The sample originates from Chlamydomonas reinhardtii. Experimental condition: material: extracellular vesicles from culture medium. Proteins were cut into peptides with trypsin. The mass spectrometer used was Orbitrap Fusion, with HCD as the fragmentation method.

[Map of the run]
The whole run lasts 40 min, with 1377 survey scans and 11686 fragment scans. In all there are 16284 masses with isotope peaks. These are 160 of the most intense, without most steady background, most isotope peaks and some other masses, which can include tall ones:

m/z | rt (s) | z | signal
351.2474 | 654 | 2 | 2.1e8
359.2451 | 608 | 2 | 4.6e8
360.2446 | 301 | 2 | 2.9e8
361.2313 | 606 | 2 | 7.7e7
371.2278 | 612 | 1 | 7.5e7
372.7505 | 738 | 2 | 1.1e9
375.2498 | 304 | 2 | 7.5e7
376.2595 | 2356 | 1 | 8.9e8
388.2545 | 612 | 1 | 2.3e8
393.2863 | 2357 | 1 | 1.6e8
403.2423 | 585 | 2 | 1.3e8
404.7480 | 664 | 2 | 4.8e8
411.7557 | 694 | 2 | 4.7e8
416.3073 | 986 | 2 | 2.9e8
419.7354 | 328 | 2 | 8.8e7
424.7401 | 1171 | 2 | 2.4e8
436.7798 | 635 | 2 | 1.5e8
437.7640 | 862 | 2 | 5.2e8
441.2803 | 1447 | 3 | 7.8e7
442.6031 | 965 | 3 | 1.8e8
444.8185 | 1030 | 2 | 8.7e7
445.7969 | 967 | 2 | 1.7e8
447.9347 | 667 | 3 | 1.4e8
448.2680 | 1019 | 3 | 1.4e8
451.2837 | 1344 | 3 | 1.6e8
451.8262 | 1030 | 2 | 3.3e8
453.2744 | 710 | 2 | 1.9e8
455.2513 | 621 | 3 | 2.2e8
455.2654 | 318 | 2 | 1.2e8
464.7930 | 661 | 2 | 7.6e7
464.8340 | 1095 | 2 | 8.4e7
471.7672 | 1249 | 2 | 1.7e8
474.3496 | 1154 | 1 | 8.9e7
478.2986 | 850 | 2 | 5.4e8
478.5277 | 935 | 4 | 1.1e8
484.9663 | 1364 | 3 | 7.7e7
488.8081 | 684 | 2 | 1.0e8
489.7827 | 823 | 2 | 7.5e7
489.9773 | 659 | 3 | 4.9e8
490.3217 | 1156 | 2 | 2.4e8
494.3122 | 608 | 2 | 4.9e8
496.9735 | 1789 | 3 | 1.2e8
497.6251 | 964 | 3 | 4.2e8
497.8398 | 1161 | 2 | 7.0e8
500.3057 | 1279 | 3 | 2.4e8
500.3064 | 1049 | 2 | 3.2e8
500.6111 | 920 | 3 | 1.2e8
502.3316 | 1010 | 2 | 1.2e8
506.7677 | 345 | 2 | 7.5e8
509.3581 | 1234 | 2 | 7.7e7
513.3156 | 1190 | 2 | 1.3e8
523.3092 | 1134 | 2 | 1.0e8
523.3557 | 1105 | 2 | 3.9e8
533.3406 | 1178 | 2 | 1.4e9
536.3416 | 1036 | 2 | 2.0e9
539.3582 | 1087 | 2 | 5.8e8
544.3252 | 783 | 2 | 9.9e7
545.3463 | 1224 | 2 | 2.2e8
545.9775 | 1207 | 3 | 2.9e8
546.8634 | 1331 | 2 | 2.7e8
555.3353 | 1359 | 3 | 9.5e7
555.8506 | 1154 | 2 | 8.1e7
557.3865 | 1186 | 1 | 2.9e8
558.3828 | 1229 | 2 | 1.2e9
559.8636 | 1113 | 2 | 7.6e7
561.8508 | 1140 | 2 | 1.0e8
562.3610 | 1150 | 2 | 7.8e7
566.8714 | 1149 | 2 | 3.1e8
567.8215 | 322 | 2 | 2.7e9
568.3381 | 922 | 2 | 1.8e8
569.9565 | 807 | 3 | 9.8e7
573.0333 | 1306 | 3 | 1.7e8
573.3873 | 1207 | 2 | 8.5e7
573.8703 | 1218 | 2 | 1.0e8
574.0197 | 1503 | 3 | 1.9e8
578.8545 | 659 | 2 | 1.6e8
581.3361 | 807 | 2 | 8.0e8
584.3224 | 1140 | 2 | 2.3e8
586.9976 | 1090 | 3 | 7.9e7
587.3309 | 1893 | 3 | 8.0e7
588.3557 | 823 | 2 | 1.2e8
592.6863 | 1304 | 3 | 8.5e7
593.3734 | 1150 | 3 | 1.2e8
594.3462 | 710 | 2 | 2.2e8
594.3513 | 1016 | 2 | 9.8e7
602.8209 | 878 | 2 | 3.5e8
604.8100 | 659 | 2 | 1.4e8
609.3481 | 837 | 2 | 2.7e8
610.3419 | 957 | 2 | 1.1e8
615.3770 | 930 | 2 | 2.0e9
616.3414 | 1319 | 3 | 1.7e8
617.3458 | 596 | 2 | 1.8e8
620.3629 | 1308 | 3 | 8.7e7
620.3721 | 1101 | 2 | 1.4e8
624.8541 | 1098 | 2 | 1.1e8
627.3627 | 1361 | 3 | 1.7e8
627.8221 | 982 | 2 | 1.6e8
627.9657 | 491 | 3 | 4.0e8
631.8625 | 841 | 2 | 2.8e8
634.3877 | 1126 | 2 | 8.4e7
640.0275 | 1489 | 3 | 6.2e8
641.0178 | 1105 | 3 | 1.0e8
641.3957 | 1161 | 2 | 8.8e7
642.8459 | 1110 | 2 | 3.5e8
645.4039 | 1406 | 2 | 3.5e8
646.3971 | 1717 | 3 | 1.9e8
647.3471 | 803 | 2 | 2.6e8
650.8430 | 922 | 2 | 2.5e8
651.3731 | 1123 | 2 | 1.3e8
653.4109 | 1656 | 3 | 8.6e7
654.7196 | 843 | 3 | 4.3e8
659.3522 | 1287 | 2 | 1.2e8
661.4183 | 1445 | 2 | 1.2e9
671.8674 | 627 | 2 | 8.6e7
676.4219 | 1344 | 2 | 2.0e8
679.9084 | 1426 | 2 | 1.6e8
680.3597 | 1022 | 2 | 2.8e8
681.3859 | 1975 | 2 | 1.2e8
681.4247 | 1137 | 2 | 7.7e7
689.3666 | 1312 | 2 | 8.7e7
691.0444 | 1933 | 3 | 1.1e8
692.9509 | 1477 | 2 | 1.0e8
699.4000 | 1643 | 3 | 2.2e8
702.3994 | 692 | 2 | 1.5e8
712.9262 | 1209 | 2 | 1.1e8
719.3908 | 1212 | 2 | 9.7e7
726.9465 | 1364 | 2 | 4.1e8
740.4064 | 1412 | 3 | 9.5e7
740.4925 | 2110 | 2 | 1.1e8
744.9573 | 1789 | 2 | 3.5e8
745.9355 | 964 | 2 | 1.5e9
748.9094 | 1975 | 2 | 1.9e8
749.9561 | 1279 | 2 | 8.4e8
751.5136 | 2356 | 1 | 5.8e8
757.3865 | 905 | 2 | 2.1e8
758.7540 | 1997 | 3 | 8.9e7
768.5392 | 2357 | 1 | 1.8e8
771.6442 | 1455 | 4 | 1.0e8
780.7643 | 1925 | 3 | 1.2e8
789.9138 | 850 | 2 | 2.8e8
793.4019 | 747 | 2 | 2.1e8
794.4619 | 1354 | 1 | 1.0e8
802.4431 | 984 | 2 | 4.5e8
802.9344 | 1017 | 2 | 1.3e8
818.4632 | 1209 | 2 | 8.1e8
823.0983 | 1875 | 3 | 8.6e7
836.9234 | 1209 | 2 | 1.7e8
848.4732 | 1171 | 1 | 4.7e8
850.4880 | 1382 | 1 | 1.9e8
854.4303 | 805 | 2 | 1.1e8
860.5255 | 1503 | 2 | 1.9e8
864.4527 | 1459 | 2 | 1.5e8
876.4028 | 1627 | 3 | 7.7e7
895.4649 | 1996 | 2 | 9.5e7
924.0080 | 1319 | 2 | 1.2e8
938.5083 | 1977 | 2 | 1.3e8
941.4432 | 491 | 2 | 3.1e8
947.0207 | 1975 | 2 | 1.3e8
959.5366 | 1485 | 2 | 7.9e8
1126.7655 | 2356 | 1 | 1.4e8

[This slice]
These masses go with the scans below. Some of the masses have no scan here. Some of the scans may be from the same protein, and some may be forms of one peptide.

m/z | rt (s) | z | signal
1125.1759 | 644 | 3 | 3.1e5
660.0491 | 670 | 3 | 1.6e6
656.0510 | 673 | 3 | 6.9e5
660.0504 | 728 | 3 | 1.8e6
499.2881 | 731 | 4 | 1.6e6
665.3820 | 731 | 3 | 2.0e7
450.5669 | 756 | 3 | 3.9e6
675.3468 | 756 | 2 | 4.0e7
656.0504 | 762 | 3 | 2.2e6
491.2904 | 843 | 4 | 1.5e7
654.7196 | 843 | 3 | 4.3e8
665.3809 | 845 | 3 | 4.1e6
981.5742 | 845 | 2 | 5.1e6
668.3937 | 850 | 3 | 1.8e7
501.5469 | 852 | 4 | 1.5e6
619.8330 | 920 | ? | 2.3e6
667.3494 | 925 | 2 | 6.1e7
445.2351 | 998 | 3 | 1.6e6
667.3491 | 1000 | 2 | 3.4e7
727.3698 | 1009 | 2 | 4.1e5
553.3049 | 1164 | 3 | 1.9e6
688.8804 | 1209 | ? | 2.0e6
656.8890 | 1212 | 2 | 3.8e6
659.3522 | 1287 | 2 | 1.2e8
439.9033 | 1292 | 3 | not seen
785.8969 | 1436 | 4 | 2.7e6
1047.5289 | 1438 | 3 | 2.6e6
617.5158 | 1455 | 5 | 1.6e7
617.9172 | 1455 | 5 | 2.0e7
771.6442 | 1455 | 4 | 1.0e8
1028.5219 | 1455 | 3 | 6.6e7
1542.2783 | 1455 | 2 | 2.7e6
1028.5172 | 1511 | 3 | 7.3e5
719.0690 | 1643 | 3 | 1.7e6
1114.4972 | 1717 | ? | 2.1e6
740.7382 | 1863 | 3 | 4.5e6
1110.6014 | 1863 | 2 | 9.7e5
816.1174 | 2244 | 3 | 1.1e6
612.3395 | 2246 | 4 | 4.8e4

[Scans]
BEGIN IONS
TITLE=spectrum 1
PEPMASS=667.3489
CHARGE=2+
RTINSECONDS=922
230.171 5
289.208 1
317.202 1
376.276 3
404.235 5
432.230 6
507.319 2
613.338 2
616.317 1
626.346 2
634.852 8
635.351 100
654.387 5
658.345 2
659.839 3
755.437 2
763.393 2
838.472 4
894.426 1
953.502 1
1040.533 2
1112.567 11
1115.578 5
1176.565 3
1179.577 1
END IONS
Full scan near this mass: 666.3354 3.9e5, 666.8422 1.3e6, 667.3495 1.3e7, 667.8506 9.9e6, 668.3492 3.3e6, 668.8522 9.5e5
Ions assigned: 376.28 (y1); 507.32 (y2); 654.39 (y3); 755.44 (y4); 317.20 (b1); 432.23 (b2); 838.47 (y5-64); 953.50 (y6-64); 616.32 (b4-64); 894.43 (b6-64); 289.21 (a1); 404.24 (a2); 635.35 (precursor-64^2); 658.35 (precursor-18^2); 230.17 (tag ion)
Best candidate: [+229.1629]-SDM[+15.9949]TFMK[+229.1629] (high)
Protein: FAS1 domain-containing protein (CHLRE_09g394200v5, A0A2K3DDA0)

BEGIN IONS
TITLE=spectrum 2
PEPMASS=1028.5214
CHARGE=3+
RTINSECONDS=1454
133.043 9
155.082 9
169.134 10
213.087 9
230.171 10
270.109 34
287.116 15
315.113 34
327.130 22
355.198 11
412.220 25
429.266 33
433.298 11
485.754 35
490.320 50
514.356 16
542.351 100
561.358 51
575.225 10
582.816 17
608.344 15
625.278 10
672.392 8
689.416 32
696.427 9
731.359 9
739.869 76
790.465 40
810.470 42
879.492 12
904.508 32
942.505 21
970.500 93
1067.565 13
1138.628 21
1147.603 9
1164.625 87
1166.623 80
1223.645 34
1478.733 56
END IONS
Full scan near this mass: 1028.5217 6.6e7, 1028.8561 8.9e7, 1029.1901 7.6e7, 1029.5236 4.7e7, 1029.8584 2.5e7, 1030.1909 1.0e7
Ions assigned: 433.30 (y2); 490.32 (y3); 561.36 (y4); 689.42 (y5); 790.47 (y6); 904.51 (y7); 1164.63 (y9); 582.82 (y9^2); 1478.73 (y12); 739.87 (y12^2); 429.27 (b2); 542.35 (b3); 696.43 (b5); 810.47 (b6); 970.50 (b7); 1166.62 (b9); 1223.65 (b10); 672.39 (y5-17); 1147.60 (y9-17); 731.36 (y12-17^2); 514.36 (a3); 942.51 (a7); 1138.63 (a9); 155.08 (int PG); 213.09 (int PD); 270.11 (int GPD); 315.11 (int PGC[+57.0215]); 327.13 (int GPDG); 625.28 (int PGNC[+57.0215]PV); 133.04 (imm C(cam)); 230.17 (tag ion)
Best candidate: [+229.1629]-AQLPGNC[+57.0215]PVGPDGLPGC[+57.0215]PYNTQAGGK[+229.1629] (very high)
Protein: FAS1 domain-containing protein (CHLRE_09g394200v5, A0A2K3DDA0)

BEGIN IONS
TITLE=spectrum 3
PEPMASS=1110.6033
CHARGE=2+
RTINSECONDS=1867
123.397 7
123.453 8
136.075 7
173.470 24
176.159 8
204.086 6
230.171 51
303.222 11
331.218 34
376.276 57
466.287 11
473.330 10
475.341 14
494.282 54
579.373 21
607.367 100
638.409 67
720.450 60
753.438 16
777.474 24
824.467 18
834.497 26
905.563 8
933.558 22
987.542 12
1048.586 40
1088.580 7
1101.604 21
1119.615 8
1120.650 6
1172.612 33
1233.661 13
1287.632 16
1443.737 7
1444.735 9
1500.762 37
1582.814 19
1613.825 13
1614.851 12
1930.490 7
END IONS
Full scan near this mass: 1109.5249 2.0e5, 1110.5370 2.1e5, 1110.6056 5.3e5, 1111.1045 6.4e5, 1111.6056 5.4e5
Ions assigned: 376.28 (y1); 475.34 (y2); 638.41 (y3); 753.44 (y4); 824.47 (y5); 987.54 (y6); 1172.61 (y8); 1287.63 (y9); 1443.74 (y11); 1500.76 (y12); 1613.83 (y13); 331.22 (b1); 494.28 (b2); 607.37 (b3); 720.45 (b4); 777.47 (b5); 834.50 (b6); 933.56 (b7); 1048.59 (b8); 1119.62 (b9); 1233.66 (b10); 1582.81 (b13); 303.22 (a1); 466.29 (a2); 579.37 (a3); 905.56 (a7); 1101.60 (precursor-18^2); 136.08 (imm Y); 230.17 (tag ion); 1444.74 (y11 13C)
Best candidate: [+229.1629]-TYLIGGVDANYADYVK[+229.1629] (very high)
Protein: a variant or close relative of FAS1 domain-containing protein (CHLRE_09g394200v5, A0A2K3DDA0)

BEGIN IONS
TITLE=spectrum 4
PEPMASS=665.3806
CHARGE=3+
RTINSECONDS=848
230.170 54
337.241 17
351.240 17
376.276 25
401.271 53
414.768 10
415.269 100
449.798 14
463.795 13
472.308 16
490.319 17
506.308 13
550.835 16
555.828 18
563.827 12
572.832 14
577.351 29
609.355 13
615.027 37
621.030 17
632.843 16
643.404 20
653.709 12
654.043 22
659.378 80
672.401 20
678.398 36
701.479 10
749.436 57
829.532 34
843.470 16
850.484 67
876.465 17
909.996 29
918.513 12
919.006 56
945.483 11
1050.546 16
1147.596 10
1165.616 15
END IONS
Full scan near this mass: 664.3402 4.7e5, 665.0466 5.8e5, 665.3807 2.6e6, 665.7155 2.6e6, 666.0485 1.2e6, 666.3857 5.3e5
Ions assigned: 376.28 (y1); 490.32 (y2); 577.35 (y3); 678.40 (y4); 749.44 (y5); 850.48 (y6); 1165.62 (y8); 701.48 (b2); 351.24 (b2^2); 829.53 (b3); 415.27 (b3^2); 463.80 (b4^2); 572.83 (b5^2); 472.31 (y2-18); 1050.55 (y7-18); 1147.60 (y8-18); 563.83 (b5-18^2); 659.38 (precursor-18^3); 230.17 (tag ion)
Best candidate: [+229.1629]-NK[+229.1629]QPW[+31.9898]TATSNK[+229.1629] (high)
Protein: FAS1 domain-containing protein (CHLRE_09g394200v5, A0A2K3DDA0)

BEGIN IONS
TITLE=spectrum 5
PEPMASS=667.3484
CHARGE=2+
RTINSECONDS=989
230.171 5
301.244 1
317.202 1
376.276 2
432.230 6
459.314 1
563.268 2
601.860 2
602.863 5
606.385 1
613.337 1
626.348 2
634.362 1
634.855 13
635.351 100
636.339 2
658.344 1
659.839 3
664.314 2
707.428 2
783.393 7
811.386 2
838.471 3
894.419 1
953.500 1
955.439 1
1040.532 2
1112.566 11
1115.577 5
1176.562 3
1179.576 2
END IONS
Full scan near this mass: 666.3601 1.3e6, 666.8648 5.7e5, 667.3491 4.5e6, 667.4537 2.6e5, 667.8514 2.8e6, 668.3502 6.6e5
The same precursor as scan 1. A modification may sit on another residue here, which would move the fragments between the two sites. Shared peaks include that scan's b1, b2 and y1.
Ions assigned: 376.28 (y1); 317.20 (b1); 432.23 (b2); 563.27 (b3); 664.31 (b4); 811.39 (b5); 459.31 (y2-64); 606.39 (y3-64); 707.43 (y4-64); 838.47 (y5-64); 953.50 (y6-64); 894.42 (b6-64); 783.39 (a5); 635.35 (precursor-64^2); 658.34 (precursor-18^2); 230.17 (tag ion)
Best candidate: [+229.1629]-SDMTFM[+15.9949]K[+229.1629] (high)
Protein: FAS1 domain-containing protein (CHLRE_09g394200v5, A0A2K3DDA0)

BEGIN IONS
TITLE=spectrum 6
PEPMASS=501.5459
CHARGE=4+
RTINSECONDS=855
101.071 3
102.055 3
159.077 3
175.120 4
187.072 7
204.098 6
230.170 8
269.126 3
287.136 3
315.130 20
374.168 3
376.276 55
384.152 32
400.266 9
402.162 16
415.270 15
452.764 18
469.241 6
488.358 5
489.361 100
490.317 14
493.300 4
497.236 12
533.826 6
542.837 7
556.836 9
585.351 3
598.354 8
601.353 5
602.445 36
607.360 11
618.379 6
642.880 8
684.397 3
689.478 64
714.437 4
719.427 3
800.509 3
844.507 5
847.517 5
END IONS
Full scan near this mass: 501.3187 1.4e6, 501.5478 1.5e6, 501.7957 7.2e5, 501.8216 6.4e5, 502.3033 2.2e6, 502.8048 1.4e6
Ions assigned: 376.28 (y1); 490.32 (y2); 618.38 (y3); 719.43 (y4); 415.27 (b3^2); 556.84 (b5^2); 607.36 (b6^2); 642.88 (b7^2); 601.35 (y3-17); 598.35 (b6-18^2); 684.40 (b8-18^2); 101.07 (imm Q); 230.17 (tag ion)
Best candidate: [+229.1629]-NK[+229.1629]QPWTATQNK[+229.1629] (very high)
Protein: a variant or close relative of FAS1 domain-containing protein (CHLRE_09g394200v5, A0A2K3DDA0)

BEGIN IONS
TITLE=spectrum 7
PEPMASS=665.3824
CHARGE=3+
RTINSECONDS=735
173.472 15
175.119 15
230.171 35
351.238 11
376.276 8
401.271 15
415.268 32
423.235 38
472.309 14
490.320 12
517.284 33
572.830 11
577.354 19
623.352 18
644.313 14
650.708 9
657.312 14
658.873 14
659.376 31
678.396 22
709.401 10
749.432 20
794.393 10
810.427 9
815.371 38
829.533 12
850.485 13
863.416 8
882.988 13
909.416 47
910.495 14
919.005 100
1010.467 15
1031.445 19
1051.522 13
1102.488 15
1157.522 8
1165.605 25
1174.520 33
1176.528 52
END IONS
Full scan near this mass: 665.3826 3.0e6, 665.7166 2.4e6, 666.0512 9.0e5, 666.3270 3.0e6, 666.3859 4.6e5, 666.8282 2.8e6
The same precursor as scan 4, but 2 min earlier. Shared peaks include that scan's b5^2, y1, y2, y3, y4, y5, y6 and y8.
Ions assigned: 376.28 (y1); 490.32 (y2); 577.35 (y3); 678.40 (y4); 749.43 (y5); 850.49 (y6); 1165.61 (y8); 351.24 (b2^2); 829.53 (b3); 415.27 (b3^2); 572.83 (b5^2); 623.35 (b6^2); 658.87 (b7^2); 709.40 (b8^2); 472.31 (y2-18); 1051.52 (y7-17); 659.38 (precursor-18^3); 230.17 (tag ion)
Best candidate: [+229.1629]-NK[+229.1629]QPW[+31.9898]TATSNK[+229.1629] (high)
Protein: FAS1 domain-containing protein (CHLRE_09g394200v5, A0A2K3DDA0)

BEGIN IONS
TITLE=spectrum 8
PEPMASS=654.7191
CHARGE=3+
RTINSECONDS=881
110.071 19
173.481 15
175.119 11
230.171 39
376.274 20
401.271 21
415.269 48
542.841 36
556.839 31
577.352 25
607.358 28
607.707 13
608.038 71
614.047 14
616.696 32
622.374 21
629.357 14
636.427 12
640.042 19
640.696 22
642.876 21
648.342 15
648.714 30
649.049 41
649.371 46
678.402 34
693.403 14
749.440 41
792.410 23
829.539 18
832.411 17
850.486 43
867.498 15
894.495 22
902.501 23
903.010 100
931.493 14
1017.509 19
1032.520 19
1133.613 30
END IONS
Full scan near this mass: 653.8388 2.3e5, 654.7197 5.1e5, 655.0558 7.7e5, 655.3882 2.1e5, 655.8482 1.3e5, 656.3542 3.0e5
Compared with scan 4, this peptide measures about 31.98 Da lighter. Recurring here: that scan's b3, b3^2, y1, y3, y4, y5 and y6. Shifted by that mass, divided by the ion's charge: that scan's b5^2 to 556.84, y8 to 1133.61.
Ions assigned: 376.27 (y1); 577.35 (y3); 678.40 (y4); 749.44 (y5); 850.49 (y6); 1133.61 (y8); 829.54 (b3); 415.27 (b3^2); 556.84 (b5^2); 607.36 (b6^2); 642.88 (b7^2); 693.40 (b8^2); 648.71 (precursor-18^3); 649.05 (precursor-17^3); 230.17 (tag ion)
Best candidate: [+229.1629]-NK[+229.1629]QPWTATSNK[+229.1629] (very high)
Protein: FAS1 domain-containing protein (CHLRE_09g394200v5, A0A2K3DDA0)

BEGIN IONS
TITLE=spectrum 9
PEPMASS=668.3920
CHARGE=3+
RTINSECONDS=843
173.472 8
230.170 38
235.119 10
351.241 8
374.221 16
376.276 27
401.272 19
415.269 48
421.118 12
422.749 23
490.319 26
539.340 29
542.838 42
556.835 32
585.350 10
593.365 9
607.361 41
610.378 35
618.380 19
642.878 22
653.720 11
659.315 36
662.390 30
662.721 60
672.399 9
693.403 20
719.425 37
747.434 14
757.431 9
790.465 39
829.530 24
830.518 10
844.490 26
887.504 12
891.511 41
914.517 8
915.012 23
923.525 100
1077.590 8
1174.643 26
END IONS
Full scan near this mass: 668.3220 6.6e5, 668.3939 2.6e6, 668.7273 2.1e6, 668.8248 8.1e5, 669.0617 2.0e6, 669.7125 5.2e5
Same neutral mass as scan 6, in a different charge state and at about the same time. The peaks in common include scan 6's b3^2, b5^2, b6^2, b7^2, y1, y2, y3 and y4.
Ions assigned: 376.28 (y1); 490.32 (y2); 618.38 (y3); 719.43 (y4); 790.47 (y5); 891.51 (y6); 1077.59 (y7); 1174.64 (y8); 351.24 (b2^2); 829.53 (b3); 415.27 (b3^2); 556.84 (b5^2); 607.36 (b6^2); 642.88 (b7^2); 693.40 (b8^2); 757.43 (b9^2); 662.39 (precursor-18^3); 662.72 (precursor-17^3); 230.17 (tag ion)
Best candidate: [+229.1629]-NK[+229.1629]QPWTATQNK[+229.1629] (very high)
Protein: a variant or close relative of FAS1 domain-containing protein (CHLRE_09g394200v5, A0A2K3DDA0)

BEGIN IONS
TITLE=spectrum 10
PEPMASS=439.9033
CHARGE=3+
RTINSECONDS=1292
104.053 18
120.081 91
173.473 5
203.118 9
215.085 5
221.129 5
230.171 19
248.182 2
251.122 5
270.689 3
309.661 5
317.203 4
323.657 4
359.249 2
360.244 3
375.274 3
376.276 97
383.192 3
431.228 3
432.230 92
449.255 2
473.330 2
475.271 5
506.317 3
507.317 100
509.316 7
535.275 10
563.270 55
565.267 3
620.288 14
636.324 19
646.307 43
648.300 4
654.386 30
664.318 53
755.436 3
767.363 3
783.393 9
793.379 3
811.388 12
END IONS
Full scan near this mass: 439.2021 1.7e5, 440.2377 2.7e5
Against scan 5, the neutral mass is about 15.99 Da lighter. Recurring here: scan 5's b1, b2, b3, b4, b5 and y1.
Ions assigned: 376.28 (y1); 507.32 (y2); 654.39 (y3); 755.44 (y4); 317.20 (b1); 432.23 (b2); 563.27 (b3); 664.32 (b4); 811.39 (b5); 359.25 (y1-17); 646.31 (b4-18); 793.38 (b5-18); 535.28 (a3); 636.32 (a4); 783.39 (a5); 104.05 (imm M); 120.08 (imm F); 230.17 (tag ion)
Best candidate: [+229.1629]-SDMTFMK[+229.1629] (very high)
Protein: FAS1 domain-containing protein (CHLRE_09g394200v5, A0A2K3DDA0)

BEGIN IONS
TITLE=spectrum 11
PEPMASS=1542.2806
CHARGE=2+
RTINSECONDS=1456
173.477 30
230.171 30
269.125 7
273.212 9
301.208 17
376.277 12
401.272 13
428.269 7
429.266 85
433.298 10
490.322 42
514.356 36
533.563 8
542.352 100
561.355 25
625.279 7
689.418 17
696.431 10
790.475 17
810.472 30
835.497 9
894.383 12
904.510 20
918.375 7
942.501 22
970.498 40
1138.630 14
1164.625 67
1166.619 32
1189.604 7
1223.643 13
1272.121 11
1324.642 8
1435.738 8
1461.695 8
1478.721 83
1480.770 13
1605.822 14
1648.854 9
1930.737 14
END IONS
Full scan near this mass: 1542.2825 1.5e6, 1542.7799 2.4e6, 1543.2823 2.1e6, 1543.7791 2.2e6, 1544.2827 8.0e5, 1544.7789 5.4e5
The same neutral mass as scan 2, at another charge and at about the same time. Shared peaks include that scan's y2, y3, y4, y5, y6, y7, y9 and y12.
Ions assigned: 376.28 (y1); 433.30 (y2); 490.32 (y3); 561.36 (y4); 689.42 (y5); 790.48 (y6); 904.51 (y7); 1164.63 (y9); 1324.64 (y10); 1478.72 (y12); 1648.85 (y14); 301.21 (b1); 429.27 (b2); 542.35 (b3); 696.43 (b5); 810.47 (b6); 970.50 (b7); 1166.62 (b9); 1223.64 (b10); 1435.74 (b12); 1605.82 (b14); 1461.70 (y12-17); 273.21 (a1); 401.27 (a2); 514.36 (a3); 942.50 (a7); 1138.63 (a9); 269.13 (int PGN); 625.28 (int PGNC[+57.0215]PV); 230.17 (tag ion)
Best candidate: [+229.1629]-AQLPGNC[+57.0215]PVGPDGLPGC[+57.0215]PYNTQAGGK[+229.1629] (very high)
Protein: FAS1 domain-containing protein (CHLRE_09g394200v5, A0A2K3DDA0)

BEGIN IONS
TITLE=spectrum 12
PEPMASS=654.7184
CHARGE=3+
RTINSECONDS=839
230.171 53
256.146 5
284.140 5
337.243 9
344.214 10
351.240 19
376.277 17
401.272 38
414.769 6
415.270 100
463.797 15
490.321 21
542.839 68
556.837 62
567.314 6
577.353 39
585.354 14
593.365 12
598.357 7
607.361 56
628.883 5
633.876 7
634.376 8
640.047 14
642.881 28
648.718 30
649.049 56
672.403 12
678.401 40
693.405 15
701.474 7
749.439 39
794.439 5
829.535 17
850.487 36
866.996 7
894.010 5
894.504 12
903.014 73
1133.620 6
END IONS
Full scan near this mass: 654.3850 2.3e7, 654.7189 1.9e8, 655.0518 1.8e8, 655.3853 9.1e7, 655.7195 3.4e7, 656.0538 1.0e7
The same precursor as scan 8. Recurring here: scan 8's b7^2, b8^2, y1, y3, y4, y5, y6 and y8.
Ions assigned: 376.28 (y1); 490.32 (y2); 577.35 (y3); 678.40 (y4); 749.44 (y5); 850.49 (y6); 1133.62 (y8); 567.31 (y8^2); 344.21 (b1); 701.47 (b2); 351.24 (b2^2); 829.54 (b3); 415.27 (b3^2); 463.80 (b4^2); 556.84 (b5^2); 607.36 (b6^2); 642.88 (b7^2); 693.41 (b8^2); 598.36 (b6-18^2); 633.88 (b7-18^2); 648.72 (precursor-18^3); 649.05 (precursor-17^3); 256.15 (int PW-28); 284.14 (int PW); 230.17 (tag ion); 634.38 (b7-18^2 13C)
Best candidate: [+229.1629]-NK[+229.1629]QPWTATSNK[+229.1629] (very high)
Protein: FAS1 domain-containing protein (CHLRE_09g394200v5, A0A2K3DDA0)

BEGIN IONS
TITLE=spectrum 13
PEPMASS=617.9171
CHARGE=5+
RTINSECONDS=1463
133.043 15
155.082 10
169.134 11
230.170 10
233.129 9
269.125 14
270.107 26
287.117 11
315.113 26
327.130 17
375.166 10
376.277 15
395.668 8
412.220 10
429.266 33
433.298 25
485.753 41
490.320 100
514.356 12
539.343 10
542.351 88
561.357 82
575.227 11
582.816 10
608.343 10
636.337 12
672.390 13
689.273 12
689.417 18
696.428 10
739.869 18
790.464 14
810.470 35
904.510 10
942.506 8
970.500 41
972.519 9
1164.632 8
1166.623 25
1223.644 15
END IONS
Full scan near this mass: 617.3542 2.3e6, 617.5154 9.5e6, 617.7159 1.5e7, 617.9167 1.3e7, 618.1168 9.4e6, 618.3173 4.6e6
Ions assigned: 376.28 (y1); 433.30 (y2); 490.32 (y3); 561.36 (y4); 689.42 (y5); 790.46 (y6); 904.51 (y7); 1164.63 (y9); 582.82 (y9^2); 739.87 (y12^2); 429.27 (b2); 542.35 (b3); 696.43 (b5); 810.47 (b6); 970.50 (b7); 1166.62 (b9); 1223.64 (b10); 672.39 (y5-17); 514.36 (a3); 942.51 (a7); 155.08 (int PG); 269.13 (int PGN); 270.11 (int GPD); 315.11 (int PGC[+57.0215]); 327.13 (int GPDG); 375.17 (int PYN); 575.23 (int PGC[+57.0215]PY); 689.27 (int PGC[+57.0215]PYN); 133.04 (imm C(cam)); 230.17 (tag ion)
Best candidate: [+229.1629]-AQLPGNC[+57.0215]PVGPDGLPGC[+57.0215]PYNTQAGGK[+229.1629] with an M+2 precursor (very high)
Protein: FAS1 domain-containing protein (CHLRE_09g394200v5, A0A2K3DDA0)

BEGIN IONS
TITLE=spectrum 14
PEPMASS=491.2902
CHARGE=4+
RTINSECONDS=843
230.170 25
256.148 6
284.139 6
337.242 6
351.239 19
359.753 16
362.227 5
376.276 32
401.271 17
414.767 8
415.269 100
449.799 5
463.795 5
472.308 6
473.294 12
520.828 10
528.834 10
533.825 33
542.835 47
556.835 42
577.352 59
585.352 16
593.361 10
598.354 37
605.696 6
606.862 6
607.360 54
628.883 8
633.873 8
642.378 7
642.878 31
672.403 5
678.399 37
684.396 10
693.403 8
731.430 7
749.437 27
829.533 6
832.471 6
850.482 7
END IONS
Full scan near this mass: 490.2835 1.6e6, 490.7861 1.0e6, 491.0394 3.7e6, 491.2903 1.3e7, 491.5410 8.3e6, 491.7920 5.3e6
The same neutral mass as scan 12, in a different charge state and at about the same time. The peaks in common include that scan's b6^2, b7^2, b8^2, y1, y3, y4, y5 and y6.
Ions assigned: 376.28 (y1); 577.35 (y3); 678.40 (y4); 749.44 (y5); 850.48 (y6); 351.24 (b2^2); 829.53 (b3); 415.27 (b3^2); 463.80 (b4^2); 556.84 (b5^2); 607.36 (b6^2); 642.88 (b7^2); 693.40 (b8^2); 472.31 (y2-18); 473.29 (y2-17); 731.43 (y5-18); 832.47 (y6-18); 598.35 (b6-18^2); 633.87 (b7-18^2); 684.40 (b8-18^2); 284.14 (int PW); 230.17 (tag ion)
Best candidate: [+229.1629]-NK[+229.1629]QPWTATSNK[+229.1629] (very high)
Protein: FAS1 domain-containing protein (CHLRE_09g394200v5, A0A2K3DDA0)

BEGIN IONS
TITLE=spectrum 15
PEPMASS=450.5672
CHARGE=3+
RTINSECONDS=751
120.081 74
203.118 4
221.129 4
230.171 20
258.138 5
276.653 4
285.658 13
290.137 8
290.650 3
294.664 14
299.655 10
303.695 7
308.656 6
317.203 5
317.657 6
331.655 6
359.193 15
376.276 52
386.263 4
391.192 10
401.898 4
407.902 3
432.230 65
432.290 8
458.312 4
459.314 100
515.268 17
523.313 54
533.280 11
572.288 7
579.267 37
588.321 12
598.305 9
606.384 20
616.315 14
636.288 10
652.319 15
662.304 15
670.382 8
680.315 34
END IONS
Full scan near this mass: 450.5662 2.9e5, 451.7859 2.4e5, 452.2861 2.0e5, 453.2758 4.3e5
Against scan 1, the neutral mass is about 16.00 Da heavier. The peaks in common include scan 1's b1, b2 and y1. Moved by the same mass: scan 1's y2 to 523.31, y3 to 670.38.
Ions assigned: 376.28 (y1); 523.31 (y2); 670.38 (y3); 317.20 (b1); 432.23 (b2); 579.27 (b3); 680.32 (b4); 459.31 (y2-64); 606.38 (y3-64); 515.27 (b3-64); 616.32 (b4-64); 662.30 (b4-18); 652.32 (a4); 120.08 (imm F); 230.17 (tag ion)
Best candidate: [+229.1629]-SDM[+15.9949]TFM[+15.9949]K[+229.1629] (very high)
Protein: FAS1 domain-containing protein (CHLRE_09g394200v5, A0A2K3DDA0)

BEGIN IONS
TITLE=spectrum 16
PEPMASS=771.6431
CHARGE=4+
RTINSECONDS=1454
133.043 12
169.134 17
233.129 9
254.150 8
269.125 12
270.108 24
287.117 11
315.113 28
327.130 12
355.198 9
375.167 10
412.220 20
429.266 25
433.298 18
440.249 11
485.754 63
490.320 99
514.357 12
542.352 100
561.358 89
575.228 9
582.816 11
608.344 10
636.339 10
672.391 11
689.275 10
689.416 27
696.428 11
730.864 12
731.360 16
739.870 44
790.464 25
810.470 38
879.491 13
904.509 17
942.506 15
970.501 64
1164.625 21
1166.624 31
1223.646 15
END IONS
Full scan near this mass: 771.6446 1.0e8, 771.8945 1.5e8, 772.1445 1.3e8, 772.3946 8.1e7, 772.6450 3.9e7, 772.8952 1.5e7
The same neutral mass as scan 2, in a different charge state and at about the same time. Shared peaks include scan 2's y3, y4, y5, y6, y7, y9, y9^2 and y12^2.
Ions assigned: 433.30 (y2); 490.32 (y3); 561.36 (y4); 689.42 (y5); 790.46 (y6); 904.51 (y7); 1164.63 (y9); 582.82 (y9^2); 739.87 (y12^2); 429.27 (b2); 542.35 (b3); 696.43 (b5); 810.47 (b6); 970.50 (b7); 1166.62 (b9); 1223.65 (b10); 672.39 (y5-17); 730.86 (y12-18^2); 731.36 (y12-17^2); 514.36 (a3); 942.51 (a7); 254.15 (int PVG); 269.13 (int PGN); 270.11 (int GPD); 315.11 (int PGC[+57.0215]); 327.13 (int GPDG); 375.17 (int PYN); 575.23 (int PGC[+57.0215]PY); 689.28 (int PGC[+57.0215]PYN); 133.04 (imm C(cam))
Best candidate: [+229.1629]-AQLPGNC[+57.0215]PVGPDGLPGC[+57.0215]PYNTQAGGK[+229.1629] (very high)
Protein: FAS1 domain-containing protein (CHLRE_09g394200v5, A0A2K3DDA0)

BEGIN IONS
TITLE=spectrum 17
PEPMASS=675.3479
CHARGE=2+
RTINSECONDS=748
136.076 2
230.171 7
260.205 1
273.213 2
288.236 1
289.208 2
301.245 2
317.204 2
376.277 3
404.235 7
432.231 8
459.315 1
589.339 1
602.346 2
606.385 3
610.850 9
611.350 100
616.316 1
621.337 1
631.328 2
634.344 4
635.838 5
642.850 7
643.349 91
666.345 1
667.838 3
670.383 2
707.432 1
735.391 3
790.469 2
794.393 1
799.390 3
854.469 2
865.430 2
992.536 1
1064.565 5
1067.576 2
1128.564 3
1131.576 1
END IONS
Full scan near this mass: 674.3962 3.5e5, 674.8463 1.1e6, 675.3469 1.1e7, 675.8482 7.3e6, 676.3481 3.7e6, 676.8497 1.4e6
Same neutral mass as scan 15, in a different charge state and at about the same time. Shared peaks include that scan's b1, b2, y1 and y3.
Ions assigned: 376.28 (y1); 670.38 (y3); 317.20 (b1); 432.23 (b2); 459.32 (y2-64); 606.39 (y3-64); 707.43 (y4-64); 854.47 (y5-64); 616.32 (b4-64); 289.21 (a1); 404.24 (a2); 643.35 (precursor-64^2); 666.35 (precursor-18^2); 230.17 (tag ion)
Best candidate: [+229.1629]-SDM[+15.9949]TFM[+15.9949]K[+229.1629] (high)
Protein: FAS1 domain-containing protein (CHLRE_09g394200v5, A0A2K3DDA0)

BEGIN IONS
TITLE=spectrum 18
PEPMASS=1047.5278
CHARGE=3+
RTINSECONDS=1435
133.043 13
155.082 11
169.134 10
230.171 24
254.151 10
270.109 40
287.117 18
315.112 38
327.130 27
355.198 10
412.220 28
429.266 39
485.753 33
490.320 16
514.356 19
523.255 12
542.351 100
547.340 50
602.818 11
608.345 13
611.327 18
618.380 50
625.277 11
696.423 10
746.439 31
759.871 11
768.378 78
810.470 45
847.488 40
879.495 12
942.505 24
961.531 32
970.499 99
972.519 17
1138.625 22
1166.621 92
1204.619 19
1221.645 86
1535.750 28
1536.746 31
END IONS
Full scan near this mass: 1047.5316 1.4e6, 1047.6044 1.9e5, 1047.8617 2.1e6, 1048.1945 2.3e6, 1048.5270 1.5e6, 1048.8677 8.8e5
Ions assigned: -
Best candidate: unassigned

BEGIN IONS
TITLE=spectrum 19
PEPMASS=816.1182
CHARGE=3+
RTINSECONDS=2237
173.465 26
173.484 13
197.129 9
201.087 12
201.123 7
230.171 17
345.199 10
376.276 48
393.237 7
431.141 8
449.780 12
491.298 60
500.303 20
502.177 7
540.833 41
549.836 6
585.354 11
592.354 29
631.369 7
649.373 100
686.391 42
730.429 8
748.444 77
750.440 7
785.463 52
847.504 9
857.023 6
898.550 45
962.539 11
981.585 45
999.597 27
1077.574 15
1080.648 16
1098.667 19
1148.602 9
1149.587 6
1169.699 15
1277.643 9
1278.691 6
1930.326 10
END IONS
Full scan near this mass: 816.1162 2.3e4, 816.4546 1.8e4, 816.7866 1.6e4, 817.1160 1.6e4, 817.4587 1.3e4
Ions assigned: 376.28 (y1); 491.30 (y2); 592.35 (y3); 649.37 (y4); 748.44 (y5); 847.50 (y6); 962.54 (y7); 1077.57 (y8); 1148.60 (y9); 1277.64 (y10); 345.20 (b1); 686.39 (b4); 785.46 (b5); 898.55 (b6); 999.60 (b7); 1098.67 (b8); 1169.70 (b9); 631.37 (y4-18); 730.43 (y5-18); 981.59 (b7-18); 1080.65 (b8-18); 201.09 (int AE); 201.12 (int TV); 431.14 (int EADD); 230.17 (tag ion)
Best candidate: [+229.1629]-N[+0.9840]LLDVITVAEADDVVGTDK[+229.1629] (very high)
Protein: FAS1 domain-containing protein (CHLRE_09g394200v5, A0A2K3DDA0)

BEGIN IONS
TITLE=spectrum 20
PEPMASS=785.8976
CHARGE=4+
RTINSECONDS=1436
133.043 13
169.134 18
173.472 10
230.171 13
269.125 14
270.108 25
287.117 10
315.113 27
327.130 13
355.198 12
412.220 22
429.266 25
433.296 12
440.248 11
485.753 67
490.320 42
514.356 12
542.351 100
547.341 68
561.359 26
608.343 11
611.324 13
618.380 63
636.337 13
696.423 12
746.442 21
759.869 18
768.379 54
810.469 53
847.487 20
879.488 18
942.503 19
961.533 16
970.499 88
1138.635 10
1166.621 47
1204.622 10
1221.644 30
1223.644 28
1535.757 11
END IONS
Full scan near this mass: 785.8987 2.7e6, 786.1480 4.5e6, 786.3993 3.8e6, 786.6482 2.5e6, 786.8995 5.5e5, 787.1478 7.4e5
Ions assigned: -
Best candidate: none found

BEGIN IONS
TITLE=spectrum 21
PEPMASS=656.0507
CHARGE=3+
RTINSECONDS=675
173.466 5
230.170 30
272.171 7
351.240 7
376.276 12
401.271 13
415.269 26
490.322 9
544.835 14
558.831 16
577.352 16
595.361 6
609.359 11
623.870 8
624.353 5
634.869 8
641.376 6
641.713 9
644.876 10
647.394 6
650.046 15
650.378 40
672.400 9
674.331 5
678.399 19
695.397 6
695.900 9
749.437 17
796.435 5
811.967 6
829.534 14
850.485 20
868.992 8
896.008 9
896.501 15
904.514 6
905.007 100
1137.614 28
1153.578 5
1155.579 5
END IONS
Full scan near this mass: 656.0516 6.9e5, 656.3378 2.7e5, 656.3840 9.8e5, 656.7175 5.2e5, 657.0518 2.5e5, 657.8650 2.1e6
Compared with scan 8, this peptide measures about 3.99 Da heavier. The peaks in common include scan 8's b3, b3^2, y1, y3, y4, y5 and y6. Shifted by that mass, divided by the ion's charge: scan 8's b5^2 to 558.83, b6^2 to 609.36, b7^2 to 644.88, b8^2 to 695.40, y8 to 1137.61.
Ions assigned: 376.28 (y1); 490.32 (y2); 577.35 (y3); 678.40 (y4); 749.44 (y5); 850.49 (y6); 1137.61 (y8); 811.97 (y10^2); 351.24 (b2^2); 829.53 (b3); 415.27 (b3^2); 558.83 (b5^2); 609.36 (b6^2); 644.88 (b7^2); 695.40 (b8^2); 650.05 (precursor-18^3); 650.38 (precursor-17^3); 230.17 (tag ion); 695.90 (b8^2 13C)
Best candidate: [+229.1629]-NK[+229.1629]QPW[+3.9949]TATSNK[+229.1629] (high)
Protein: FAS1 domain-containing protein (CHLRE_09g394200v5, A0A2K3DDA0)

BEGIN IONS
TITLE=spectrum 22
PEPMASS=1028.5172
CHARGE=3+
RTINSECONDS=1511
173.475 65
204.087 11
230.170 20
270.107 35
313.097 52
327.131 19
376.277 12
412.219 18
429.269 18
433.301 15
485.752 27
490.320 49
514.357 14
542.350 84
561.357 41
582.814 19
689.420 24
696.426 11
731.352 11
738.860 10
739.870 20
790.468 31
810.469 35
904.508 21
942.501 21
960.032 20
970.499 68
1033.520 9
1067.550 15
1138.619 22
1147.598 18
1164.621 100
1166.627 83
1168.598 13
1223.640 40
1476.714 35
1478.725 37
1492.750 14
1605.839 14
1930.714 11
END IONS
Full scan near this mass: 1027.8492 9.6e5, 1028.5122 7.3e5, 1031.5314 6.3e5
The same precursor as scan 2. Recurring here: scan 2's y4, y5, y6, y7, y9, y9^2, y12 and y12^2.
Ions assigned: 376.28 (y1); 433.30 (y2); 490.32 (y3); 561.36 (y4); 689.42 (y5); 790.47 (y6); 904.51 (y7); 1164.62 (y9); 582.81 (y9^2); 1478.73 (y12); 739.87 (y12^2); 429.27 (b2); 542.35 (b3); 696.43 (b5); 810.47 (b6); 970.50 (b7); 1067.55 (b8); 1166.63 (b9); 1223.64 (b10); 1492.75 (b13); 1605.84 (b14); 1147.60 (y9-17); 731.35 (y12-17^2); 514.36 (a3); 942.50 (a7); 270.11 (int GPD); 327.13 (int GPDG); 230.17 (tag ion)
Best candidate: [+229.1629]-AQLPGNC[+57.0215]PVGPDGLPGC[+57.0215]PYNTQAGGK[+229.1629] (very high)
Protein: FAS1 domain-containing protein (CHLRE_09g394200v5, A0A2K3DDA0)

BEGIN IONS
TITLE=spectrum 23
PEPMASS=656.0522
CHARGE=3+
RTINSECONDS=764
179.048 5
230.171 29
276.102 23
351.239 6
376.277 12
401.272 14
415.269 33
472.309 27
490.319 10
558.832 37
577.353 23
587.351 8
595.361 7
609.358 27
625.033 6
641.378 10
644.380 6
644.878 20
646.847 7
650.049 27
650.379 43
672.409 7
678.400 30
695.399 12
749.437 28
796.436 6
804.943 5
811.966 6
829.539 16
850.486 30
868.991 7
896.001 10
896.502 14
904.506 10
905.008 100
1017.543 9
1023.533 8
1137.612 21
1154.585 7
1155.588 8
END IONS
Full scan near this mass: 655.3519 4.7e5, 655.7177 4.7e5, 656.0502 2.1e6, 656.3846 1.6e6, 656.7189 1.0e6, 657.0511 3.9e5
Same precursor as scan 21. Shared peaks include that scan's y1, y2, y3, y4, y5, y6, y8 and y10^2.
Ions assigned: 376.28 (y1); 490.32 (y2); 577.35 (y3); 678.40 (y4); 749.44 (y5); 850.49 (y6); 1137.61 (y8); 811.97 (y10^2); 351.24 (b2^2); 829.54 (b3); 415.27 (b3^2); 558.83 (b5^2); 609.36 (b6^2); 644.88 (b7^2); 695.40 (b8^2); 472.31 (y2-18); 1023.53 (y7-17); 650.05 (precursor-18^3); 650.38 (precursor-17^3); 230.17 (tag ion)
Best candidate: [+229.1629]-NK[+229.1629]QPW[+3.9949]TATSNK[+229.1629] (high)
Protein: FAS1 domain-containing protein (CHLRE_09g394200v5, A0A2K3DDA0)

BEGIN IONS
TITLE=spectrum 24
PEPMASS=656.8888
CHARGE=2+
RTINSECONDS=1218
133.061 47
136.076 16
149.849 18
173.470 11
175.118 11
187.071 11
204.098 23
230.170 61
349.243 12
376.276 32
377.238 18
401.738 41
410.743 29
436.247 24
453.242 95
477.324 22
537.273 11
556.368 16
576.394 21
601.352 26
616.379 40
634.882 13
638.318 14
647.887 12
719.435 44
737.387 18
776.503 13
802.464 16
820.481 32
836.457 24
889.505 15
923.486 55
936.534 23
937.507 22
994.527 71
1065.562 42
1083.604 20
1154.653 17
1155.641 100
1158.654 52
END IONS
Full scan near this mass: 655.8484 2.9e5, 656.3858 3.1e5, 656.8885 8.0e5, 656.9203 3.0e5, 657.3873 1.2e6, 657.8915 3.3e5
Ions assigned: 376.28 (y1); 477.32 (y2); 576.39 (y3); 776.50 (y5); 936.53 (y6); 377.24 (b1); 537.27 (b2); 638.32 (b3); 737.39 (b4); 836.46 (b5); 937.51 (b6); 349.24 (a1); 647.89 (precursor-18^2); 230.17 (tag ion)
Best candidate: [+229.1629]-FC[+57.0215]TVVTK[+229.1629] (very high)
Protein: FAS1 domain-containing protein (CHLRE_09g394200v5, A0A2K3DDA0)

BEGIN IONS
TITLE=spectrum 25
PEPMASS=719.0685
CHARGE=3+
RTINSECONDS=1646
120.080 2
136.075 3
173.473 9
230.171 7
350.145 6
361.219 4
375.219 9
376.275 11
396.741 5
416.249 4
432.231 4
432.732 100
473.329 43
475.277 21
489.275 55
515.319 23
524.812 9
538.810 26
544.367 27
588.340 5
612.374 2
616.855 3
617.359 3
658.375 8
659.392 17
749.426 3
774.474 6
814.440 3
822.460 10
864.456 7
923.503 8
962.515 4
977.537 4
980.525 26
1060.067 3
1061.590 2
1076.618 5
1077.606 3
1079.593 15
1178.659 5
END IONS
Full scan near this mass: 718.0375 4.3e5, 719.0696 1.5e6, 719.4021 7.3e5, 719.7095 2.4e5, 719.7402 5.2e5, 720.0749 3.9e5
Ions assigned: 376.28 (y1); 473.33 (y2); 544.37 (y3); 659.39 (y4); 822.46 (y5); 923.50 (y6); 980.53 (y7); 1079.59 (y8); 1178.66 (y9); 416.25 (b1); 515.32 (b2); 612.37 (b3); 749.43 (b4); 375.22 (b4^2); 864.46 (b5); 432.73 (b5^2); 977.54 (b6); 489.28 (b6^2); 1076.62 (b7); 538.81 (b7^2); 588.34 (b8^2); 616.86 (b9^2); 962.52 (y7-18); 1061.59 (y8-18); 658.38 (b10-18^2); 350.15 (int PHD); 136.08 (imm Y); 230.17 (tag ion); 617.36 (b9^2 13C)
Best candidate: [+229.1629]-WVPHDIVVGTYDAPK[+229.1629] (very high)
Protein: a variant or close relative of FAS1 domain-containing protein (CHLRE_09g394200v5, A0A2K3DDA0)

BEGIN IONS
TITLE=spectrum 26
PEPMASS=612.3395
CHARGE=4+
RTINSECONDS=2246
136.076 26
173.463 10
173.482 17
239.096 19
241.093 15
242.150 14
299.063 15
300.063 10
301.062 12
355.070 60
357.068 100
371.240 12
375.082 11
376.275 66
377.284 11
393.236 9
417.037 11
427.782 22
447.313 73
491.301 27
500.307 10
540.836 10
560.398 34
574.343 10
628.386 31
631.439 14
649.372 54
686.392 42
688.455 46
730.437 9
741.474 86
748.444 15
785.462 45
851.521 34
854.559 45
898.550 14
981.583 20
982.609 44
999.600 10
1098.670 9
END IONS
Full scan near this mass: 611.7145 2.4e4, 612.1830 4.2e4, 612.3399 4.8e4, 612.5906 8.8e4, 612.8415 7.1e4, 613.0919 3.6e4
Same neutral mass as scan 19, in a different charge state and at about the same time. Shared peaks include scan 19's b5, b6, b7, b8, y1, y2, y4 and y5.
Ions assigned: 376.28 (y1); 491.30 (y2); 649.37 (y4); 748.44 (y5); 686.39 (b4); 785.46 (b5); 898.55 (b6); 999.60 (b7); 1098.67 (b8); 574.34 (y3-18); 730.44 (y5-18); 981.58 (b7-18)
Best candidate: [+229.1629]-N[+0.9840]LLDVITVAEADDVVGTDK[+229.1629] (high)
Protein: FAS1 domain-containing protein (CHLRE_09g394200v5, A0A2K3DDA0)

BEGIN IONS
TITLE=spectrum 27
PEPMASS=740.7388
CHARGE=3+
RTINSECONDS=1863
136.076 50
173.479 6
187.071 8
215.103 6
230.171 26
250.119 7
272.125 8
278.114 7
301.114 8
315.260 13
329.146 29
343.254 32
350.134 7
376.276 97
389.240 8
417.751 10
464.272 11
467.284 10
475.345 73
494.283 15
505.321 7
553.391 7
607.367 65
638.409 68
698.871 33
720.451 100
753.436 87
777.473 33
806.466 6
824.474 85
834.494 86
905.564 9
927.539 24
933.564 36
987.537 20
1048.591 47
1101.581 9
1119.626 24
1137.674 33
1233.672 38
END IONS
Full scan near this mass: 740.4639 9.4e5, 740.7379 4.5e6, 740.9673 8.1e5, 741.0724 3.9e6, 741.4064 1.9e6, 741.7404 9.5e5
The same neutral mass as scan 3, in a different charge state and at about the same time. The peaks in common include scan 3's b9, b10, y1, y2, y3, y4, y5 and y6.
Ions assigned: 376.28 (y1); 475.35 (y2); 638.41 (y3); 753.44 (y4); 824.47 (y5); 987.54 (y6); 1101.58 (y7); 494.28 (b2); 607.37 (b3); 720.45 (b4); 777.47 (b5); 834.49 (b6); 933.56 (b7); 1048.59 (b8); 1119.63 (b9); 1233.67 (b10); 806.47 (y5-18); 905.56 (a7); 187.07 (int DA); 215.10 (int VD); 250.12 (int NY-28); 272.13 (int GVD); 278.11 (int NY); 301.11 (int DAN); 329.15 (int GGVD); 350.13 (int YAD); 136.08 (imm Y); 230.17 (tag ion)
Best candidate: [+229.1629]-TYLIGGVDANYADYVK[+229.1629] (very high)
Protein: a variant or close relative of FAS1 domain-containing protein (CHLRE_09g394200v5, A0A2K3DDA0)

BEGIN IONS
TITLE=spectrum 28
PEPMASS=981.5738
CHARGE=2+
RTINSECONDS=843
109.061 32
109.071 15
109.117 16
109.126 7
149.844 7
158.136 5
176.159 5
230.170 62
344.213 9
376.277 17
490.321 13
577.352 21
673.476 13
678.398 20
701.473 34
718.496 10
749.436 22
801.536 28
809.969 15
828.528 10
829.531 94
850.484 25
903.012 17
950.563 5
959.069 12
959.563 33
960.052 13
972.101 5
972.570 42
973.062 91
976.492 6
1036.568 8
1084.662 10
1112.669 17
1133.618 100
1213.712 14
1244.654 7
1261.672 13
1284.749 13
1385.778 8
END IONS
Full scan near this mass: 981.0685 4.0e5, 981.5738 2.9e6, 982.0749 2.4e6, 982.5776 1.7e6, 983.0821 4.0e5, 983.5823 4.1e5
Same neutral mass as scan 12, at another charge and at about the same time. Recurring here: scan 12's b3, y1, y2, y3, y4, y5, y6 and y8.
Ions assigned: 376.28 (y1); 490.32 (y2); 577.35 (y3); 678.40 (y4); 749.44 (y5); 850.48 (y6); 1036.57 (y7); 1133.62 (y8); 1261.67 (y9); 809.97 (y10^2); 344.21 (b1); 701.47 (b2); 829.53 (b3); 1112.67 (b5); 1213.71 (b6); 1284.75 (b7); 1244.65 (y9-17); 673.48 (a2); 801.54 (a3); 1084.66 (a5); 972.57 (precursor-18^2); 973.06 (precursor-17^2); 230.17 (tag ion)
Best candidate: [+229.1629]-NK[+229.1629]QPWTATSNK[+229.1629] (very high)
Protein: FAS1 domain-containing protein (CHLRE_09g394200v5, A0A2K3DDA0)

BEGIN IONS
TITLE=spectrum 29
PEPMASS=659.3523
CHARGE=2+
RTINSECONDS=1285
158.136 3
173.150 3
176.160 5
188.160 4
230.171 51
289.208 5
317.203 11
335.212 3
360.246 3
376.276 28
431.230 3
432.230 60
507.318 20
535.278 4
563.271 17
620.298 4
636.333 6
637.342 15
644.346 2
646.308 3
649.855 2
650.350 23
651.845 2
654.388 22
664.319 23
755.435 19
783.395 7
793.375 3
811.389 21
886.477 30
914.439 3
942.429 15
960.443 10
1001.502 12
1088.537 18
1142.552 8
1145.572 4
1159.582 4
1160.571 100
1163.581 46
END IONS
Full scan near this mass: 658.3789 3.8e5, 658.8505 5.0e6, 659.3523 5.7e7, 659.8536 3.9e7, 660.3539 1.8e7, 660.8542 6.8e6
The same neutral mass as scan 10, at another charge and at about the same time. The peaks in common include that scan's b2, b3, b4, b5, y1, y2, y3 and y4.
Ions assigned: 376.28 (y1); 507.32 (y2); 654.39 (y3); 755.44 (y4); 886.48 (y5); 1001.50 (y6); 317.20 (b1); 432.23 (b2); 563.27 (b3); 664.32 (b4); 811.39 (b5); 942.43 (b6); 646.31 (b4-18); 793.38 (b5-18); 289.21 (a1); 535.28 (a3); 783.40 (a5); 914.44 (a6); 650.35 (precursor-18^2); 230.17 (tag ion)
Best candidate: [+229.1629]-SDMTFMK[+229.1629] (very high)
Protein: FAS1 domain-containing protein (CHLRE_09g394200v5, A0A2K3DDA0)

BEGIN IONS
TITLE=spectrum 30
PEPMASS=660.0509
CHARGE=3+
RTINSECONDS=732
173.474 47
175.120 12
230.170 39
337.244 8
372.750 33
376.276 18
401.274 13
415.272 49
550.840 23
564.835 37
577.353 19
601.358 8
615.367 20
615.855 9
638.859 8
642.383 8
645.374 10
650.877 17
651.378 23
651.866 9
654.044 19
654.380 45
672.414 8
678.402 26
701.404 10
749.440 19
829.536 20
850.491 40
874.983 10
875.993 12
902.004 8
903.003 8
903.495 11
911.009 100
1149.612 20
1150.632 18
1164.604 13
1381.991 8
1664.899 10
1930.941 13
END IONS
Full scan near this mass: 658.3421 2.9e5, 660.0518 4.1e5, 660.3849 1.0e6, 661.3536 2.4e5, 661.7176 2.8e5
Compared with scan 8, the neutral mass is about 16.00 Da heavier. The peaks in common include that scan's b3, b3^2, y1, y3, y4, y5 and y6. Shifted by that mass, divided by the ion's charge: scan 8's b5^2 to 564.84, b6^2 to 615.37, b7^2 to 650.88, b8^2 to 701.40, y8 to 1149.61.
Ions assigned: 376.28 (y1); 577.35 (y3); 678.40 (y4); 749.44 (y5); 850.49 (y6); 1149.61 (y8); 829.54 (b3); 415.27 (b3^2); 564.84 (b5^2); 615.37 (b6^2); 650.88 (b7^2); 701.40 (b8^2); 654.04 (precursor-18^3); 654.38 (precursor-17^3); 230.17 (tag ion); 651.38 (b7^2 13C)
Best candidate: [+229.1629]-NK[+229.1629]QPW[+15.9949]TATSNK[+229.1629] (moderate); else [+229.1629]-NK[+229.1629]QP[+15.9949]WTATSNK[+229.1629] (very low)
Protein: FAS1 domain-containing protein (CHLRE_09g394200v5, A0A2K3DDA0), if the peptide is right

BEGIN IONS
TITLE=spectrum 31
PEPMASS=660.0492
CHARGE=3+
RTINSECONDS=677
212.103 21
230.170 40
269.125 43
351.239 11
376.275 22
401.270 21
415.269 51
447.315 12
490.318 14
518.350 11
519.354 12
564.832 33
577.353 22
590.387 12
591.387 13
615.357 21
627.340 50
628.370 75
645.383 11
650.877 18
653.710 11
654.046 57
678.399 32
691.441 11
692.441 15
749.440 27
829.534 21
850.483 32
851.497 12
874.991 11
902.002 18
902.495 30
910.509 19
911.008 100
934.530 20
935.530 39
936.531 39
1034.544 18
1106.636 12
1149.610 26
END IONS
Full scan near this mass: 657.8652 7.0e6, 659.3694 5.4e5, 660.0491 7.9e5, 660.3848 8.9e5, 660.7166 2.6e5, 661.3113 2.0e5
Compared with scan 8, this peptide measures about 15.99 Da heavier. Shared peaks include scan 8's b3, b3^2, y1, y3, y4, y5 and y6. Shifted by that mass, divided by the ion's charge: scan 8's b5^2 to 564.83, b6^2 to 615.36, b7^2 to 650.88, y8 to 1149.61.
Ions assigned: 376.28 (y1); 490.32 (y2); 577.35 (y3); 678.40 (y4); 749.44 (y5); 850.48 (y6); 1149.61 (y8); 351.24 (b2^2); 829.53 (b3); 415.27 (b3^2); 564.83 (b5^2); 615.36 (b6^2); 650.88 (b7^2); 1034.54 (y7-18); 654.05 (precursor-18^3); 230.17 (tag ion)
Best candidate: [+229.1629]-NK[+229.1629]QPW[+15.9949]TATSNK[+229.1629] (moderate); else [+229.1629]-NK[+229.1629]QP[+15.9949]WTATSNK[+229.1629] (very low)
Protein: FAS1 domain-containing protein (CHLRE_09g394200v5, A0A2K3DDA0), if the peptide is right

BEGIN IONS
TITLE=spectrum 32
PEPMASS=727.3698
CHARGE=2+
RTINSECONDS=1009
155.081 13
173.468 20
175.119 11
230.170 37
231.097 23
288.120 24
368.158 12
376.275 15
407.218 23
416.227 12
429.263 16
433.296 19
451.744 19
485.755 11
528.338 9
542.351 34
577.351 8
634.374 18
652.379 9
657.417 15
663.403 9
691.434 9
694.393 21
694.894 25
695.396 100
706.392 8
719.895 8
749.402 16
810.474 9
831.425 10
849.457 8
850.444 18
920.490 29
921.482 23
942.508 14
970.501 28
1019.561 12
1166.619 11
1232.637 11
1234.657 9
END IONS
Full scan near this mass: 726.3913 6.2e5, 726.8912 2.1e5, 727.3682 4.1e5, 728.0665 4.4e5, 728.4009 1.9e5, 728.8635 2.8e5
Compared with scan 22, this peptide measures about 1629.80 Da lighter. Shared peaks include scan 22's b2, b3, b6, b7 and b9.
Ions assigned: 231.10 (y2); 288.12 (y3); 429.26 (b2); 542.35 (b3); 810.47 (b6); 970.50 (b7); 1166.62 (b9); 942.51 (a7); 230.17 (tag ion)
Best candidate: [+229.1629]-AQLPGNC[+57.0215]PVGPD (very high)
Protein: FAS1 domain-containing protein (CHLRE_09g394200v5, A0A2K3DDA0)

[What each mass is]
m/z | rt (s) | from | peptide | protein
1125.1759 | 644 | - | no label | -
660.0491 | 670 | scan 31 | [+229.1629]-NK[+229.1629]QPW[+15.9949]TATSNK[+229.1629] (uncertain) | FAS1 domain-containing protein (A0A2K3DDA0), if the peptide is right
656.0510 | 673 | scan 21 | [+229.1629]-NK[+229.1629]QPW[+3.9949]TATSNK[+229.1629] | FAS1 domain-containing protein (A0A2K3DDA0)
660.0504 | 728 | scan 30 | [+229.1629]-NK[+229.1629]QPW[+15.9949]TATSNK[+229.1629] (uncertain) | FAS1 domain-containing protein (A0A2K3DDA0), if the peptide is right
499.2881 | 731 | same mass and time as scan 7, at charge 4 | [+229.1629]-NK[+229.1629]QPW[+31.9898]TATSNK[+229.1629] | FAS1 domain-containing protein (A0A2K3DDA0)
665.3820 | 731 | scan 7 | [+229.1629]-NK[+229.1629]QPW[+31.9898]TATSNK[+229.1629] | FAS1 domain-containing protein (A0A2K3DDA0)
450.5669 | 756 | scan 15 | [+229.1629]-SDM[+15.9949]TFM[+15.9949]K[+229.1629] | FAS1 domain-containing protein (A0A2K3DDA0)
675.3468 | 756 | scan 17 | [+229.1629]-SDM[+15.9949]TFM[+15.9949]K[+229.1629] | FAS1 domain-containing protein (A0A2K3DDA0)
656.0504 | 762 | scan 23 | [+229.1629]-NK[+229.1629]QPW[+3.9949]TATSNK[+229.1629] | FAS1 domain-containing protein (A0A2K3DDA0)
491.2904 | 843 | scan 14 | [+229.1629]-NK[+229.1629]QPWTATSNK[+229.1629] | FAS1 domain-containing protein (A0A2K3DDA0)
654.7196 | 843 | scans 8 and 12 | [+229.1629]-NK[+229.1629]QPWTATSNK[+229.1629] | FAS1 domain-containing protein (A0A2K3DDA0)
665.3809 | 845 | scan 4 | [+229.1629]-NK[+229.1629]QPW[+31.9898]TATSNK[+229.1629] | FAS1 domain-containing protein (A0A2K3DDA0)
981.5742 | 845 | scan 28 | [+229.1629]-NK[+229.1629]QPWTATSNK[+229.1629] | FAS1 domain-containing protein (A0A2K3DDA0)
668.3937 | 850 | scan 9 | [+229.1629]-NK[+229.1629]QPWTATQNK[+229.1629] | a variant or close relative of FAS1 domain-containing protein (A0A2K3DDA0)
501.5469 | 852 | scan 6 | [+229.1629]-NK[+229.1629]QPWTATQNK[+229.1629] | a variant or close relative of FAS1 domain-containing protein (A0A2K3DDA0)
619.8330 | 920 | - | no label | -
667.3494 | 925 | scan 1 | [+229.1629]-SDM[+15.9949]TFMK[+229.1629] | FAS1 domain-containing protein (A0A2K3DDA0)
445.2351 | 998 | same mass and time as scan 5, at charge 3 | [+229.1629]-SDMTFM[+15.9949]K[+229.1629] | FAS1 domain-containing protein (A0A2K3DDA0)
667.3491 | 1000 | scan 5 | [+229.1629]-SDMTFM[+15.9949]K[+229.1629] | FAS1 domain-containing protein (A0A2K3DDA0)
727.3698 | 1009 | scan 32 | [+229.1629]-AQLPGNC[+57.0215]PVGPD | FAS1 domain-containing protein (A0A2K3DDA0)
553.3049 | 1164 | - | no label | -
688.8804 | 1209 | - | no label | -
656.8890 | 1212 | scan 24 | [+229.1629]-FC[+57.0215]TVVTK[+229.1629] | FAS1 domain-containing protein (A0A2K3DDA0)
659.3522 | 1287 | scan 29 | [+229.1629]-SDMTFMK[+229.1629] | FAS1 domain-containing protein (A0A2K3DDA0)
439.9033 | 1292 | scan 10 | [+229.1629]-SDMTFMK[+229.1629] | FAS1 domain-containing protein (A0A2K3DDA0)
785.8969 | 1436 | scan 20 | no label | -
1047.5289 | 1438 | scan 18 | no label | -
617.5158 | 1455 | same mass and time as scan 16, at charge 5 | [+229.1629]-AQLPGNC[+57.0215]PVGPDGLPGC[+57.0215]PYNTQAGGK[+229.1629] | FAS1 domain-containing protein (A0A2K3DDA0)
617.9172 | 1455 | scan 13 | [+229.1629]-AQLPGNC[+57.0215]PVGPDGLPGC[+57.0215]PYNTQAGGK[+229.1629] with an M+2 precursor | FAS1 domain-containing protein (A0A2K3DDA0)
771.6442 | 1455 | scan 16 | [+229.1629]-AQLPGNC[+57.0215]PVGPDGLPGC[+57.0215]PYNTQAGGK[+229.1629] | FAS1 domain-containing protein (A0A2K3DDA0)
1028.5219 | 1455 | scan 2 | [+229.1629]-AQLPGNC[+57.0215]PVGPDGLPGC[+57.0215]PYNTQAGGK[+229.1629] | FAS1 domain-containing protein (A0A2K3DDA0)
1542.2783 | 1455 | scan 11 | [+229.1629]-AQLPGNC[+57.0215]PVGPDGLPGC[+57.0215]PYNTQAGGK[+229.1629] | FAS1 domain-containing protein (A0A2K3DDA0)
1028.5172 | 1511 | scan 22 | [+229.1629]-AQLPGNC[+57.0215]PVGPDGLPGC[+57.0215]PYNTQAGGK[+229.1629] | FAS1 domain-containing protein (A0A2K3DDA0)
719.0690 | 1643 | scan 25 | [+229.1629]-WVPHDIVVGTYDAPK[+229.1629] | a variant or close relative of FAS1 domain-containing protein (A0A2K3DDA0)
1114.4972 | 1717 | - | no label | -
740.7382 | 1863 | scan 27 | [+229.1629]-TYLIGGVDANYADYVK[+229.1629] | a variant or close relative of FAS1 domain-containing protein (A0A2K3DDA0)
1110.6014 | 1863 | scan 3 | [+229.1629]-TYLIGGVDANYADYVK[+229.1629] | a variant or close relative of FAS1 domain-containing protein (A0A2K3DDA0)
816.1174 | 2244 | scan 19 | [+229.1629]-N[+0.9840]LLDVITVAEADDVVGTDK[+229.1629] | FAS1 domain-containing protein (A0A2K3DDA0)
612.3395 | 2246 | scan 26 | [+229.1629]-N[+0.9840]LLDVITVAEADDVVGTDK[+229.1629] | FAS1 domain-containing protein (A0A2K3DDA0)

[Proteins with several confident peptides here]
- Scans 1, 2, 3, 4, 5, 6, 7, 8, 9, 10, 11, 12, 13, 14, 15, 16, 17, 19, 21, 22, 23, 24, 25, 26, 27, 28, 29 and 32: 9 peptides of FAS1 domain-containing protein (CHLRE_09g394200v5, A0A2K3DDA0) or of its close relatives. Scans 30 and 31 may belong here too.